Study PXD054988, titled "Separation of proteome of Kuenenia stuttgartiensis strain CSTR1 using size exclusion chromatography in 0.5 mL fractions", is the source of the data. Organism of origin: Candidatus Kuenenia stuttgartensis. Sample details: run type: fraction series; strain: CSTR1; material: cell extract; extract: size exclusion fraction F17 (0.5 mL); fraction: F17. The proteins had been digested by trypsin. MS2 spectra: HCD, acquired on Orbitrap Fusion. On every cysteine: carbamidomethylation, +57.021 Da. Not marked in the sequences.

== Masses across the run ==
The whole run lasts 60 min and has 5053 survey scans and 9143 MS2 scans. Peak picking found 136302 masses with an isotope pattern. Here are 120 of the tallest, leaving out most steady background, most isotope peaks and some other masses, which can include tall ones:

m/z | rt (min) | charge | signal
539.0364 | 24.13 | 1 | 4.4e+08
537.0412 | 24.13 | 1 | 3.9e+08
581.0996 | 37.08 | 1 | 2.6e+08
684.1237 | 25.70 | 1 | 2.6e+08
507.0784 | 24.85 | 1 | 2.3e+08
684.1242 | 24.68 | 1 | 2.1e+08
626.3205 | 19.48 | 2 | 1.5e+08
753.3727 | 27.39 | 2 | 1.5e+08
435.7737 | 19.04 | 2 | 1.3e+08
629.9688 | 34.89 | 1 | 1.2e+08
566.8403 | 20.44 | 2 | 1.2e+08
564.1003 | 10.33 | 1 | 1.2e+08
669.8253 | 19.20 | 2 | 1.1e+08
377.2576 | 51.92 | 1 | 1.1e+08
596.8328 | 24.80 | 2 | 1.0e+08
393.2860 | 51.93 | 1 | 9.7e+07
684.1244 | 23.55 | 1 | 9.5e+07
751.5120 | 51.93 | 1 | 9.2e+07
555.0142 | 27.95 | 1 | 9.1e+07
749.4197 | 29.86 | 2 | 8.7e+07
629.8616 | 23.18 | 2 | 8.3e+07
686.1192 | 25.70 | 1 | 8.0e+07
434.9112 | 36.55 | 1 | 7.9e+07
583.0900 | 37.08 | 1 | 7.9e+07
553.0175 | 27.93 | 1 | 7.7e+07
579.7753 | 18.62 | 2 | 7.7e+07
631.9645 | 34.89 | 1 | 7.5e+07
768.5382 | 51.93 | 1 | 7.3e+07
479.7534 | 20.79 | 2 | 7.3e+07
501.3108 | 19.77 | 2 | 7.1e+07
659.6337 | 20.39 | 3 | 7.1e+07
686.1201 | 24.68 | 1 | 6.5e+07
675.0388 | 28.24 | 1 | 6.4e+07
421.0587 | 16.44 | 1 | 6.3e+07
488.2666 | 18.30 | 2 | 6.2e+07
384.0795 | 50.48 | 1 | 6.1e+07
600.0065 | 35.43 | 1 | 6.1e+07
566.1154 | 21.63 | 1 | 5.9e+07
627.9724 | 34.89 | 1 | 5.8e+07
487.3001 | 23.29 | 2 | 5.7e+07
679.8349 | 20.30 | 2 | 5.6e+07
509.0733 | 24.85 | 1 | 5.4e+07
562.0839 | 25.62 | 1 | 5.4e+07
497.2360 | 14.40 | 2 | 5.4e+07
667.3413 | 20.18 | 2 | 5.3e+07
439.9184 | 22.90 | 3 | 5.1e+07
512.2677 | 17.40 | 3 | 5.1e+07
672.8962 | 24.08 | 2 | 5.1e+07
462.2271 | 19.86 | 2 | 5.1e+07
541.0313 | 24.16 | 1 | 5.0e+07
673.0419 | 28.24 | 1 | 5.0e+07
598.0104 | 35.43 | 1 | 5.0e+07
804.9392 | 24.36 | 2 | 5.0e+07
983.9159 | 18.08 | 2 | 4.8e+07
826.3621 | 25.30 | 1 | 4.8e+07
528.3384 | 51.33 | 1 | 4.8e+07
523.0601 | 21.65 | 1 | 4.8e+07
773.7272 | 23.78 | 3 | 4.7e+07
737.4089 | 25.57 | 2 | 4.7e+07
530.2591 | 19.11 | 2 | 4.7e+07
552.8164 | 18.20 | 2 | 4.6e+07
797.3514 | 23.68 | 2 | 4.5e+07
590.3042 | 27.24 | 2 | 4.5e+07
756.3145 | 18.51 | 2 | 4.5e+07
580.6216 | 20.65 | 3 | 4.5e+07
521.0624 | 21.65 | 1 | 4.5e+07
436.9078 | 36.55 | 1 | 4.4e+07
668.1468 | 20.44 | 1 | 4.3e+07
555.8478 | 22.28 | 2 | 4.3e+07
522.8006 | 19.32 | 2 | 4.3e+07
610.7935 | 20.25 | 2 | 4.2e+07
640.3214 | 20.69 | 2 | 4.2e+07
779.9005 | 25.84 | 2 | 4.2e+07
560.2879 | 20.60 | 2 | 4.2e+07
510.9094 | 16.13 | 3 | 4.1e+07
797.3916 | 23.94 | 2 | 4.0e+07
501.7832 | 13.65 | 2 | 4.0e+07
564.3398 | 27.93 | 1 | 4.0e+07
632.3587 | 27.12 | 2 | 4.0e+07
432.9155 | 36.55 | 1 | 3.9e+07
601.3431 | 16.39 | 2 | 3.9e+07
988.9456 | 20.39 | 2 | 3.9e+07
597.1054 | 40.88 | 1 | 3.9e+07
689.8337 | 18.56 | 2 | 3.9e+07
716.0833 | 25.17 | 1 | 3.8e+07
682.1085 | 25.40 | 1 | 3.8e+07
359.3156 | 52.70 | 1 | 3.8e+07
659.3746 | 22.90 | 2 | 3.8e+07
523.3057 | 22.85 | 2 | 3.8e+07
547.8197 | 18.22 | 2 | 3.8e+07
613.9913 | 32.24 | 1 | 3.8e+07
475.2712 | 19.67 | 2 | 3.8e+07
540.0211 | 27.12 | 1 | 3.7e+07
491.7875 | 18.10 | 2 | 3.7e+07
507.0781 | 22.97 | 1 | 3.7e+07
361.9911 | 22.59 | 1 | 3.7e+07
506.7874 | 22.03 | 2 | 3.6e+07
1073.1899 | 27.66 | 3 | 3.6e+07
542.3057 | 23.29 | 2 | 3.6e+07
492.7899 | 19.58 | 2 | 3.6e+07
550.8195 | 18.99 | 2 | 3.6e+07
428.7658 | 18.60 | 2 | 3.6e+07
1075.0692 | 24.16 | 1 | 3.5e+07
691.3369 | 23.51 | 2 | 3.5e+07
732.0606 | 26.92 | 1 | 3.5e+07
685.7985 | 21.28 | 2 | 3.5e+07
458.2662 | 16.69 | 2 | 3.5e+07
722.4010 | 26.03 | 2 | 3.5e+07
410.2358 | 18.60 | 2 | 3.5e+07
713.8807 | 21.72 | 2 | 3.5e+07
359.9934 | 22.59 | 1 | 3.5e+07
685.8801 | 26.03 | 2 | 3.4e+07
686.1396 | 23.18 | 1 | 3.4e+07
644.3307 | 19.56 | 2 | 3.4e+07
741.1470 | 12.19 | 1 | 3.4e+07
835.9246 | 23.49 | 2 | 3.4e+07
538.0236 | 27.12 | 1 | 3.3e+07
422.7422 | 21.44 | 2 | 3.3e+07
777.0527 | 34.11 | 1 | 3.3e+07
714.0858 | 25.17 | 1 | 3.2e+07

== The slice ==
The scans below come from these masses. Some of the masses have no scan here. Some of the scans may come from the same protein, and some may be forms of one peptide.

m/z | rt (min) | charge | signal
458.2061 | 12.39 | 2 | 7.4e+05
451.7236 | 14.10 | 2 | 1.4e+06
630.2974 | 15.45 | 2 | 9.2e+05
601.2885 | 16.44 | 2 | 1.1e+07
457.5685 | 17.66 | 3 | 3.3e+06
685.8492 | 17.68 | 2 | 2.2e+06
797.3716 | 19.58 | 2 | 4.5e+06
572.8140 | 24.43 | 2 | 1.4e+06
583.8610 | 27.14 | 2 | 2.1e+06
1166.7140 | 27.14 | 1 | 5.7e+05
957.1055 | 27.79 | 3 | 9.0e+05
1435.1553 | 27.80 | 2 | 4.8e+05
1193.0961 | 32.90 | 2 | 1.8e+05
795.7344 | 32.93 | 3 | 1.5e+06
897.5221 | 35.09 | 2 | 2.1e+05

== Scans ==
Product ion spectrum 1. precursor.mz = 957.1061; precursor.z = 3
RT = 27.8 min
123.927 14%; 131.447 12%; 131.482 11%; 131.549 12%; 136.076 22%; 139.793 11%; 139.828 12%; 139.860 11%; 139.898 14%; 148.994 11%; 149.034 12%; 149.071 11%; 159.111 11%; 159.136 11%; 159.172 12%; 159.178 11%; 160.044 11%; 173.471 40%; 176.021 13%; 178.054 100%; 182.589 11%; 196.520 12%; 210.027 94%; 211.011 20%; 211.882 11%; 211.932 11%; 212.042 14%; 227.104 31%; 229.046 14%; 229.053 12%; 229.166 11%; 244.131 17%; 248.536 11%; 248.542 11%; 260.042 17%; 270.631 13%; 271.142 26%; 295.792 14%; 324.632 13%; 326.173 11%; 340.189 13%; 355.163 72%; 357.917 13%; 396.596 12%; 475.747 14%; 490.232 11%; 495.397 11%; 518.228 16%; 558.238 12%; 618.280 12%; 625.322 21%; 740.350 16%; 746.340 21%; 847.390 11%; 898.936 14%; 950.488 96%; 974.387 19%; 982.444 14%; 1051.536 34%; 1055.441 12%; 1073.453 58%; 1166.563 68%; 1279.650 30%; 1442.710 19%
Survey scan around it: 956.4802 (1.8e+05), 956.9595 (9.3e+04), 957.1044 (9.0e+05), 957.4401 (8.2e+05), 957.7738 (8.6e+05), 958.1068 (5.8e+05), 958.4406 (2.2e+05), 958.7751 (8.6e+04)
Identified fragments:
| m/z | ion |
|---|---|
| 625.322 | y5 |
| 740.350 | y6 +D |
| 950.488 | y8 +PI |
| 475.747 | y8 2+ |
| 1051.536 | y9 +T |
| 1166.563 | y10 +D |
| 1279.650 | y11 +L |
| 1442.710 | y12 +Y |
| 898.936 | y15 2+ +PEQ |
| 271.142 | b3 +AAQ |
| 974.387 | b11 |
| 1073.453 | b12 +V |
| 1055.441 | b12-H2O |
| 326.173 | int. VPE |
| 355.163 | int. PEQ |
| 518.228 | int. PEQY |
| 558.238 | int. PSGGCV |
| 618.280 | int. PIDYE |
| 746.340 | int. PEQYLD |
| 136.076 | Y immonium |
Match: AAQMGGPSGGCVPEQYLDTPIDYESVK [fairly confident]

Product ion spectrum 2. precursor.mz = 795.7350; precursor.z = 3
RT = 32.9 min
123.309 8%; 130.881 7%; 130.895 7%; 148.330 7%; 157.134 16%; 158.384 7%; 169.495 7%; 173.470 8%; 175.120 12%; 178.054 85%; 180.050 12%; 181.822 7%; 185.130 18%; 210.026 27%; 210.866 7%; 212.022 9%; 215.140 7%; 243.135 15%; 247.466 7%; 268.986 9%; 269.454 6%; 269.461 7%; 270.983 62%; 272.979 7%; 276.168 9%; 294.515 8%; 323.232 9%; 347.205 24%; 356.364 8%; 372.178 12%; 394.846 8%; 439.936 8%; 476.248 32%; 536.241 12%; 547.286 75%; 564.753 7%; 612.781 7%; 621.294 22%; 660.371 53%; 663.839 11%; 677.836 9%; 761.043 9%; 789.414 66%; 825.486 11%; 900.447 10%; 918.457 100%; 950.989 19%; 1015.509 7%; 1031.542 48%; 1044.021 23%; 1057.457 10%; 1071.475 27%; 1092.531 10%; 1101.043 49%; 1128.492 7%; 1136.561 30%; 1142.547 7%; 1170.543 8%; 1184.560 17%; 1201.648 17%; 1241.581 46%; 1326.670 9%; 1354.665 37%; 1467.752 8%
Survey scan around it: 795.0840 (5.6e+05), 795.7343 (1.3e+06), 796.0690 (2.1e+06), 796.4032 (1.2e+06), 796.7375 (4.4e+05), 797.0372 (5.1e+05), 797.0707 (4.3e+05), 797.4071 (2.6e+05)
Identified fragments:
| m/z | ion |
|---|---|
| 175.120 | y1 +R |
| 276.168 | y2 +T |
| 347.205 | y3 +A |
| 476.248 | y4 +E |
| 547.286 | y5 +A |
| 660.371 | y6 +L |
| 789.414 | y7 +E |
| 918.457 | y8 +E |
| 1031.542 | y9 +L |
| 1201.648 | y11 +GL |
| 950.989 | y17 2+ |
| 1015.509 | y18 2+ +E |
| 1044.021 | y19 2+ +G |
| 1101.043 | y20 2+ +N |
| 1136.561 | y21 2+ +A |
| 185.130 | b2 +IA |
| 1071.475 | b10 |
| 536.241 | b10 2+ |
| 1184.560 | b11 +I |
| 1241.581 | b12 +G |
| 621.294 | b12 2+ |
| 1354.665 | b13 +L |
| 677.836 | b13 2+ |
| 1467.752 | b14 +L |
| 900.447 | y8-H2O |
| 1092.531 | y20-NH3 2+ |
| 612.781 | b12-NH3 2+ |
| 157.134 | a2 |
| 1326.670 | a13 |
| 215.140 | int. LE-CO |
| 243.135 | int. LE |
| 372.178 | int. LEE |
Match: IANGEGEREDIGLLEELAEATR [confident]

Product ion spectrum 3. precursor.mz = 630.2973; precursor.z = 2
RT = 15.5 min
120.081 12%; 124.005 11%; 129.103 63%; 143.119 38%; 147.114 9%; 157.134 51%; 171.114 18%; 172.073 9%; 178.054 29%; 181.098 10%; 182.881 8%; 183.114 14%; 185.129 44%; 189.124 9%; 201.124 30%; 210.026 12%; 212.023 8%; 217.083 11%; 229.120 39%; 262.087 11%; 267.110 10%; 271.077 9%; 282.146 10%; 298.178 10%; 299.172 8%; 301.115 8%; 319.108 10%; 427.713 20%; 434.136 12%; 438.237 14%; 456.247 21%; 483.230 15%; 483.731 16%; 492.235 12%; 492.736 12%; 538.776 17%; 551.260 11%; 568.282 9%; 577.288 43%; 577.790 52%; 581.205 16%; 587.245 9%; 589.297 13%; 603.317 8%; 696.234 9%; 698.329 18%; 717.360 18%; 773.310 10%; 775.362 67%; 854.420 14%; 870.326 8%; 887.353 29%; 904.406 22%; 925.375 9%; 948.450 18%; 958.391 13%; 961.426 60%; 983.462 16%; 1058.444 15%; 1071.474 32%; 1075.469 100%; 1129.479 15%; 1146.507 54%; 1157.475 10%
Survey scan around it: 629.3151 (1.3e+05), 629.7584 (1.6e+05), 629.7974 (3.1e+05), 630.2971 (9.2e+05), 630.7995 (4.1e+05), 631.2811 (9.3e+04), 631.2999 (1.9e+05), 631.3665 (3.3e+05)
Identified fragments:
| m/z | ion |
|---|---|
| 189.124 | y2 +IG |
| 589.297 | y5 +RED |
| 775.362 | y7 +GE |
| 904.406 | y8 +E |
| 961.426 | y9 +G |
| 1075.469 | y10 +N |
| 1146.507 | y11 +A |
| 185.129 | b2 +IA |
| 299.172 | b3 +N |
| 1071.474 | b10 |
| 171.114 | y2-H2O |
| 1058.444 | y10-NH3 |
| 1129.479 | y11-NH3 |
| 282.146 | b3-NH3 |
| 157.134 | a2 |
| 301.115 | int. NGE |
Match: IANGEGEREDIG [confident]

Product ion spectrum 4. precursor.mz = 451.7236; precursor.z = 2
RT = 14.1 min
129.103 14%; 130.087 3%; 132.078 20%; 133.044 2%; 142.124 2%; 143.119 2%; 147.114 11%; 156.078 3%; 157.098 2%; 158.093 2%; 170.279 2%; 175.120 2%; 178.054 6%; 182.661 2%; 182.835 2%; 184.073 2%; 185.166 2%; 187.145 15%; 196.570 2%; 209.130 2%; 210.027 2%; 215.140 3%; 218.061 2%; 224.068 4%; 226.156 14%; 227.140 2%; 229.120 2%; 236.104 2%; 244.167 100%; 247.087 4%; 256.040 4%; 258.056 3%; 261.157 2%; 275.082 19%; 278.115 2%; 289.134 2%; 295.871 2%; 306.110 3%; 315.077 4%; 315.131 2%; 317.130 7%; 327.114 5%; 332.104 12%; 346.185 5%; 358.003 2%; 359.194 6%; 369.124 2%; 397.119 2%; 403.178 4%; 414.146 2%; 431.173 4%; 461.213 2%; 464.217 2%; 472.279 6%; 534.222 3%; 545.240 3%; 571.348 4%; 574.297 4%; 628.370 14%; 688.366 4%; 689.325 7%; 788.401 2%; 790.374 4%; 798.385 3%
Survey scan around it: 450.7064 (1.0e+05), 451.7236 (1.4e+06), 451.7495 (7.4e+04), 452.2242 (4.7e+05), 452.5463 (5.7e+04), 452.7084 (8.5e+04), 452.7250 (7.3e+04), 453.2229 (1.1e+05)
Identified fragments:
| m/z | ion |
|---|---|
| 147.114 | y1 +K |
| 244.167 | y2 +P |
| 359.194 | y3 +D |
| 472.279 | y4 +I |
| 571.348 | y5 +V |
| 628.370 | y6 +G |
| 788.401 | y7 +C |
| 275.082 | b2 +NC |
| 332.104 | b3 +G |
| 431.173 | b4 +V |
| 129.103 | y1-H2O |
| 130.087 | y1-NH3 |
| 226.156 | y2-H2O |
| 227.140 | y2-NH3 |
| 258.056 | b2-NH3 |
| 315.077 | b3-NH3 |
| 414.146 | b4-NH3 |
| 247.087 | a2 |
| 403.178 | a4 |
| 157.098 | int. GV |
| 218.061 | int. CG |
| 229.120 | int. ID |
| 317.130 | int. CGV |
| 133.044 | C(cam) immonium |
Match: NCGVIDPK [confident]

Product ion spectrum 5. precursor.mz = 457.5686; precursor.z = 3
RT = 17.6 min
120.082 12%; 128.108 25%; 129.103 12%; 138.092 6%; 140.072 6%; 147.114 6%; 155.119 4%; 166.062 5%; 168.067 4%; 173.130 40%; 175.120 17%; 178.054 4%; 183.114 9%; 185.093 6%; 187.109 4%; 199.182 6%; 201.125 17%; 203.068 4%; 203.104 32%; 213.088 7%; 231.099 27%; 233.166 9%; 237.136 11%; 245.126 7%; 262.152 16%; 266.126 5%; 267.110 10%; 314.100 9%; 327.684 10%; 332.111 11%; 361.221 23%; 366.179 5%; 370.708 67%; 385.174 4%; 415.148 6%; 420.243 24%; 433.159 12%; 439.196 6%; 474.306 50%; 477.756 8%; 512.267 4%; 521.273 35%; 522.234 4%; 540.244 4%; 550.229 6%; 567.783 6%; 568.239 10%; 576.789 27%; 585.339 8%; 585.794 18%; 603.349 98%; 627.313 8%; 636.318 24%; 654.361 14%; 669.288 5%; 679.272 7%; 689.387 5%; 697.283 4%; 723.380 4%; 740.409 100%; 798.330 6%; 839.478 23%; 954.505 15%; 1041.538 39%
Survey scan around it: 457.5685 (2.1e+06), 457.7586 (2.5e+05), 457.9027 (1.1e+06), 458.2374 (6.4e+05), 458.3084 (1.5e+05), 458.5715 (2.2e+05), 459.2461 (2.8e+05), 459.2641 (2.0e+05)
Identified fragments:
| m/z | ion |
|---|---|
| 175.120 | y1 +R |
| 262.152 | y2 +S |
| 361.221 | y3 +V |
| 474.306 | y4 +I |
| 603.349 | y5 +E |
| 740.409 | y6 +H |
| 370.708 | y6 2+ |
| 839.478 | y7 +V |
| 420.243 | y7 2+ |
| 954.505 | y8 +D |
| 477.756 | y8 2+ |
| 1041.538 | y9 +S |
| 521.273 | y9 2+ |
| 585.794 | y10 2+ +E |
| 636.318 | y11 2+ +T |
| 201.125 | b2 +VT |
| 245.126 | y2-NH3 |
| 585.339 | y5-H2O |
| 723.380 | y6-NH3 |
| 512.267 | y9-H2O 2+ |
| 576.789 | y10-H2O 2+ |
| 627.313 | y11-H2O 2+ |
| 183.114 | b2-H2O |
| 173.130 | a2 |
| 187.109 | int. VS |
| 203.068 | int. SD |
| 203.104 | int. TE-CO |
| 213.088 | int. TE-H2O |
| 231.099 | int. TE |
| 237.136 | int. VH |
| 267.110 | int. HE |
| 314.100 | int. ESD-H2O |
| 332.111 | int. ESD |
| 366.179 | int. VHE |
| 433.159 | int. TESD |
| 439.196 | int. SDVH |
Match: VTESDVHEIVSR [confident]

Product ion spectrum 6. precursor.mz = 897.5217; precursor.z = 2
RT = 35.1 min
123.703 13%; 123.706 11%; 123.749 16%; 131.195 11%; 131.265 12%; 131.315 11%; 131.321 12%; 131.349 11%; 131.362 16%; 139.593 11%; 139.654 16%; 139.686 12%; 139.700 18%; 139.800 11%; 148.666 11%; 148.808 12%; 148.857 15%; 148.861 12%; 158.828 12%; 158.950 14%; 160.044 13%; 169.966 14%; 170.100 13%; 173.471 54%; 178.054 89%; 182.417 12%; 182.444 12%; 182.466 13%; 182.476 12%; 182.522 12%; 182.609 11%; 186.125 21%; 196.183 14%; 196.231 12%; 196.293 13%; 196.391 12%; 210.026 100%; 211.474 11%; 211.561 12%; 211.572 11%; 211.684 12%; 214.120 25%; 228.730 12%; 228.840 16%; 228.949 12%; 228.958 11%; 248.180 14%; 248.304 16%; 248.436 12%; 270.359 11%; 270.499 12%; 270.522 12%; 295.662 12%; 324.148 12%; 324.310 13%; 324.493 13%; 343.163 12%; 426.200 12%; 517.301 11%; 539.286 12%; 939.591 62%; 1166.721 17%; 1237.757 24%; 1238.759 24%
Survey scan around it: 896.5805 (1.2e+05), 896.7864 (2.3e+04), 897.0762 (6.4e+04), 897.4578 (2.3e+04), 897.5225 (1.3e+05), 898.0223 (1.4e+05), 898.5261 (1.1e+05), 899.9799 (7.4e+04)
Identified fragments:
| m/z | ion |
|---|---|
| 517.301 | y5 |
| 939.591 | y9 |
| 1166.721 | y11 +NI |
| 1237.757 | y12 +A |
| 214.120 | b2 +NV |
| 343.163 | b3 +E |
| 426.200 | b4-H2O |
| 539.286 | b5-H2O |
| 186.125 | a2 |
| 1238.759 | y12 isotope |
Match: NVETLANIPVIILEGAK [fairly confident]

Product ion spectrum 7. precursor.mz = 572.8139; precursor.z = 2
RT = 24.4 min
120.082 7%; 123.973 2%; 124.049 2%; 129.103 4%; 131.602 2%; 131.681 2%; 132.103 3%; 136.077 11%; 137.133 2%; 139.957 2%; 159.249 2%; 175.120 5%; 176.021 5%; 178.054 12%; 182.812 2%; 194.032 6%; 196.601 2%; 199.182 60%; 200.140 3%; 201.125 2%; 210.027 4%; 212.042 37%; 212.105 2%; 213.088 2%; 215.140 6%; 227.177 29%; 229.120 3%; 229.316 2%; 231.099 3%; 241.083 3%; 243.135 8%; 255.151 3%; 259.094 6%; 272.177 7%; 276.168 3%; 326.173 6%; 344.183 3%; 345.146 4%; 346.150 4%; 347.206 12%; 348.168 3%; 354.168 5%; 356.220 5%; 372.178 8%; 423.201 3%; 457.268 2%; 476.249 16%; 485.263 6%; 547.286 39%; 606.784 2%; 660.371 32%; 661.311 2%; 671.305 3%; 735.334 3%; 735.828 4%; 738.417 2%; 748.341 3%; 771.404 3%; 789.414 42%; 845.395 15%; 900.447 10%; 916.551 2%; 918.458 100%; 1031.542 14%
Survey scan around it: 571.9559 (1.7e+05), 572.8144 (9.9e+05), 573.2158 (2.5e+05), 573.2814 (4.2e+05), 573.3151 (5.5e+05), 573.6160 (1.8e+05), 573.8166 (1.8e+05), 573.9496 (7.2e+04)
Against scan 2, this peptide measures about 1240.57 Da lighter. The peaks in common include scan 2's y2, y3, y4, y5, y6, y7, y8 and y9. Moved by the same mass: that scan's b14 to 227.177 (b2 here).
Identified fragments:
| m/z | ion |
|---|---|
| 175.120 | y1 +R |
| 276.168 | y2 +T |
| 347.206 | y3 +A |
| 476.249 | y4 +E |
| 547.286 | y5 +A |
| 660.371 | y6 +L |
| 789.414 | y7 +E |
| 918.458 | y8 +E |
| 1031.542 | y9 +L |
| 227.177 | b2 +LL |
| 356.220 | b3 +E |
| 485.263 | b4 +E |
| 771.404 | y7-H2O |
| 900.447 | y8-H2O |
| 199.182 | a2 |
| 457.268 | a4 |
| 215.140 | int. LE-CO |
| 231.099 | int. EE-CO |
| 241.083 | int. EE-H2O |
| 243.135 | int. LE |
| 259.094 | int. EE |
| 354.168 | int. LEE-H2O |
| 372.178 | int. LEE |
Match: LLEELAEATR [confident]

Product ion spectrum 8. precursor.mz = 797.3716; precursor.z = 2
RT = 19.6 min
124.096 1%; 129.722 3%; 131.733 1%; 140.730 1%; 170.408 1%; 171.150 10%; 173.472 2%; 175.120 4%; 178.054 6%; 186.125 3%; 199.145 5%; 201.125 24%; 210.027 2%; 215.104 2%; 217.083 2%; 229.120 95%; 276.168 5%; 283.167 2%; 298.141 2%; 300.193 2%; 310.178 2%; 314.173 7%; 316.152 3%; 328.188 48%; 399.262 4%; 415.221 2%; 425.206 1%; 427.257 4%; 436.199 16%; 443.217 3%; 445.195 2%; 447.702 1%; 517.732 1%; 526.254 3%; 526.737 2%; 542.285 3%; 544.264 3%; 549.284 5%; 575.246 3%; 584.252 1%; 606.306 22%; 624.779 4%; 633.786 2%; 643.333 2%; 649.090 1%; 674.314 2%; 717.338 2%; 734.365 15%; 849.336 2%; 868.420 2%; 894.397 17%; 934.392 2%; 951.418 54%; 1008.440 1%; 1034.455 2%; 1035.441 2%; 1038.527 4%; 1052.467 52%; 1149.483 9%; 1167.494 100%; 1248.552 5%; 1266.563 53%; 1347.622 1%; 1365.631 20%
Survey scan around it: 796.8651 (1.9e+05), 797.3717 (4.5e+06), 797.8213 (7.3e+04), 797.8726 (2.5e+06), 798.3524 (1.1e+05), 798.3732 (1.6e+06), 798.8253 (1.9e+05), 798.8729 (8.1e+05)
Identified fragments:
| m/z | ion |
|---|---|
| 175.120 | y1 +R |
| 276.168 | y2 +T |
| 436.199 | y3 +C |
| 549.284 | y4 +L |
| 606.306 | y5 +G |
| 734.365 | y6 +Q |
| 894.397 | y7 +C |
| 447.702 | y7 2+ |
| 951.418 | y8 +G |
| 1052.467 | y9 +T |
| 526.737 | y9 2+ |
| 1167.494 | y10 +D |
| 584.252 | y10 2+ |
| 1266.563 | y11 +V |
| 633.786 | y11 2+ |
| 1365.631 | y12 +V |
| 229.120 | b2 +VE |
| 328.188 | b3 +V |
| 427.257 | b4 +V |
| 542.285 | b5 +D |
| 643.333 | b6 +T |
| 717.338 | y6-NH3 |
| 934.392 | y8-NH3 |
| 1034.455 | y9-H2O |
| 1035.441 | y9-NH3 |
| 517.732 | y9-H2O 2+ |
| 1149.483 | y10-H2O |
| 575.246 | y10-H2O 2+ |
| 1248.552 | y11-H2O |
| 624.779 | y11-H2O 2+ |
| 1347.622 | y12-H2O |
| 674.314 | y12-H2O 2+ |
| 310.178 | b3-H2O |
| 201.125 | a2 |
| 300.193 | a3 |
| 399.262 | a4 |
| 171.150 | int. VV-CO |
| 199.145 | int. VV |
| 215.104 | int. VD |
| 217.083 | int. DT |
| 298.141 | int. VDT-H2O |
| 314.173 | int. VVD |
| 316.152 | int. VDT |
| 415.221 | int. VVDT |
| 443.217 | int. EVVD |
Match: VEVVDTGCQGLCTR [confident]

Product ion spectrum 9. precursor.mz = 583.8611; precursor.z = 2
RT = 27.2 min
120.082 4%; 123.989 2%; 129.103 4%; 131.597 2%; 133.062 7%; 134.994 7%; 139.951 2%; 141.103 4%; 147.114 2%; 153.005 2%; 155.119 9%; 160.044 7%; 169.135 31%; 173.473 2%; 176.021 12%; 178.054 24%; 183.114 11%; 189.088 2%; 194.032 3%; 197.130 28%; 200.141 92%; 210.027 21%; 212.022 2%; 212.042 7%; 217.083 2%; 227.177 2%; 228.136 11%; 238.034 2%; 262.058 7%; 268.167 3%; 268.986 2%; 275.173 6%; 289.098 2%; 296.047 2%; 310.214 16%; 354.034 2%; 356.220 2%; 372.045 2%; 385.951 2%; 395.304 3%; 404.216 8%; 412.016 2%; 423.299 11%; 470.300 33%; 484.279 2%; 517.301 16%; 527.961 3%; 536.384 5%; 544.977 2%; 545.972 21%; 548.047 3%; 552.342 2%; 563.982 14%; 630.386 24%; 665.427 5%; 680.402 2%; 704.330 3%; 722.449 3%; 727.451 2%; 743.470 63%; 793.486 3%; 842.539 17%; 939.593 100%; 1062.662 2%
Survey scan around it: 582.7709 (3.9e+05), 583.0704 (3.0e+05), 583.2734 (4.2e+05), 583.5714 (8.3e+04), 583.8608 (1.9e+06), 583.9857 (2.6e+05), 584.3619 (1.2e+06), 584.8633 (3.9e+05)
Identified fragments:
| m/z | ion |
|---|---|
| 147.114 | y1 +K |
| 275.173 | y3 +GA |
| 404.216 | y4 +E |
| 517.301 | y5 +L |
| 630.386 | y6 +I |
| 743.470 | y7 +I |
| 842.539 | y8 +V |
| 939.593 | y9 +P |
| 470.300 | y9 2+ |
| 228.136 | b2 +NI |
| 129.103 | y1-H2O |
| 200.141 | a2 |
| 169.135 | int. PV-CO |
| 197.130 | int. PV |
| 227.177 | int. II |
| 310.214 | int. IPV |
| 356.220 | int. ILE |
| 423.299 | int. IPVI |
| 536.384 | int. PVIIL |
| 665.427 | int. PVIILE |
Match: NIPVIILEGAK [confident]

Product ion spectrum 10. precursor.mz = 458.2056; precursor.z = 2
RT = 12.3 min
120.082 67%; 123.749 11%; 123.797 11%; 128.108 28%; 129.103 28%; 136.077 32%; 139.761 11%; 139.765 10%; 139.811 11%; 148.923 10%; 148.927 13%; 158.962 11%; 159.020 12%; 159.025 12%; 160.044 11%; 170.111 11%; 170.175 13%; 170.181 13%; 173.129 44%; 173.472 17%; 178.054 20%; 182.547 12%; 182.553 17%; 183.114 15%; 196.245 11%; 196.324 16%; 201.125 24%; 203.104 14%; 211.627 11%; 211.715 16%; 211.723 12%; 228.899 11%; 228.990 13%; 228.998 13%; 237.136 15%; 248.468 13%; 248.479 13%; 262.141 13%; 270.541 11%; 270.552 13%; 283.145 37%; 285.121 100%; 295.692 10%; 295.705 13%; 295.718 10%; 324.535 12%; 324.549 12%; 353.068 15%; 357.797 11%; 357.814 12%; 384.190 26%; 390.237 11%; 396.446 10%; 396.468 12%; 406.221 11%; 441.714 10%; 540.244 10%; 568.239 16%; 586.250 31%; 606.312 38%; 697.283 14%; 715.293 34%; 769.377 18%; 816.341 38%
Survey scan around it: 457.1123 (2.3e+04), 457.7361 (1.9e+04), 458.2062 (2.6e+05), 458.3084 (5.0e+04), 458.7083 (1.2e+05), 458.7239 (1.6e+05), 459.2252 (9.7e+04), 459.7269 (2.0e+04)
Relative to scan 5, the neutral mass is about 455.29 Da lighter. The peaks in common include that scan's b2. Shifted by that mass: that scan's y6 to 285.121 (y2 here), y7 to 384.190 (y3 here), y9 to 586.250 (y5 here).
Identified fragments:
| m/z | ion |
|---|---|
| 285.121 | y2 +HE |
| 384.190 | y3 +V |
| 586.250 | y5 +SD |
| 715.293 | y6 +E |
| 816.341 | y7 +T |
| 201.125 | b2 +VT |
| 568.239 | y5-H2O |
| 697.283 | y6-H2O |
| 183.114 | b2-H2O |
| 173.129 | a2 |
Match: VTESDVHE [confident]

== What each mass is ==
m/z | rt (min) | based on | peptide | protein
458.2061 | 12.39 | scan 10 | VTESDVHE | Strongly similar to proton-translocating NADH dehydrogenase I, 51 kDa subunit (NuoF) (A0A2C9CDQ2)
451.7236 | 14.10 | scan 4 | NCGVIDPK | Strongly similar to proton-translocating NADH dehydrogenase I, 51 kDa subunit (NuoF) (A0A2C9CDQ2)
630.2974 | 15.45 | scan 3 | IANGEGEREDIG | Strongly similar to proton-translocating NADH dehydrogenase I, 51 kDa subunit (NuoF) (A0A2C9CDQ2)
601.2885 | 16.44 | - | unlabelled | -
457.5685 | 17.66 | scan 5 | VTESDVHEIVSR | Strongly similar to proton-translocating NADH dehydrogenase I, 51 kDa subunit (NuoF) (A0A2C9CDQ2)
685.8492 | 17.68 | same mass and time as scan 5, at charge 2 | VTESDVHEIVSR | Strongly similar to proton-translocating NADH dehydrogenase I, 51 kDa subunit (NuoF) (A0A2C9CDQ2)
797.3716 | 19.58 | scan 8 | VEVVDTGCQGLCTR | Strongly similar to proton-translocating NADH dehydrogenase I, 51 kDa subunit (NuoF) (A0A2C9CDQ2)
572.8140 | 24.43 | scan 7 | LLEELAEATR | Strongly similar to proton-translocating NADH dehydrogenase I, 51 kDa subunit (NuoF) (A0A2C9CDQ2)
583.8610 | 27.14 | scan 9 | NIPVIILEGAK | Strongly similar to proton-translocating NADH dehydrogenase I, 51 kDa subunit (NuoF) (A0A2C9CDQ2)
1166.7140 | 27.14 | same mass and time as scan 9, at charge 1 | NIPVIILEGAK | Strongly similar to proton-translocating NADH dehydrogenase I, 51 kDa subunit (NuoF) (A0A2C9CDQ2)
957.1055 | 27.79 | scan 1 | AAQMGGPSGGCVPEQYLDTPIDYESVK | Strongly similar to proton-translocating NADH dehydrogenase I, 51 kDa subunit (NuoF) (A0A2C9CDQ2)
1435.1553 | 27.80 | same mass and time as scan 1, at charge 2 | AAQMGGPSGGCVPEQYLDTPIDYESVK | Strongly similar to proton-translocating NADH dehydrogenase I, 51 kDa subunit (NuoF) (A0A2C9CDQ2)
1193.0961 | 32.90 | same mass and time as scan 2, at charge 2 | IANGEGEREDIGLLEELAEATR | Strongly similar to proton-translocating NADH dehydrogenase I, 51 kDa subunit (NuoF) (A0A2C9CDQ2)
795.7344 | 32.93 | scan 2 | IANGEGEREDIGLLEELAEATR | Strongly similar to proton-translocating NADH dehydrogenase I, 51 kDa subunit (NuoF) (A0A2C9CDQ2)
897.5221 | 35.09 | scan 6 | NVETLANIPVIILEGAK | Strongly similar to proton-translocating NADH dehydrogenase I, 51 kDa subunit (NuoF) (A0A2C9CDQ2)

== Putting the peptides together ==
- Scans 1, 2, 3, 4, 5, 6, 7, 8, 9 and 10: 10 peptides of Strongly similar to proton-translocating NADH dehydrogenase I, 51 kDa subunit (NuoF) (nuoF_2, A0A2C9CDQ2, Kuenenia stuttgartiensis). These scans cover residues 61-74, 90-101, 140-147, 340-356, 411-437 and 493-514 of its 550 residues.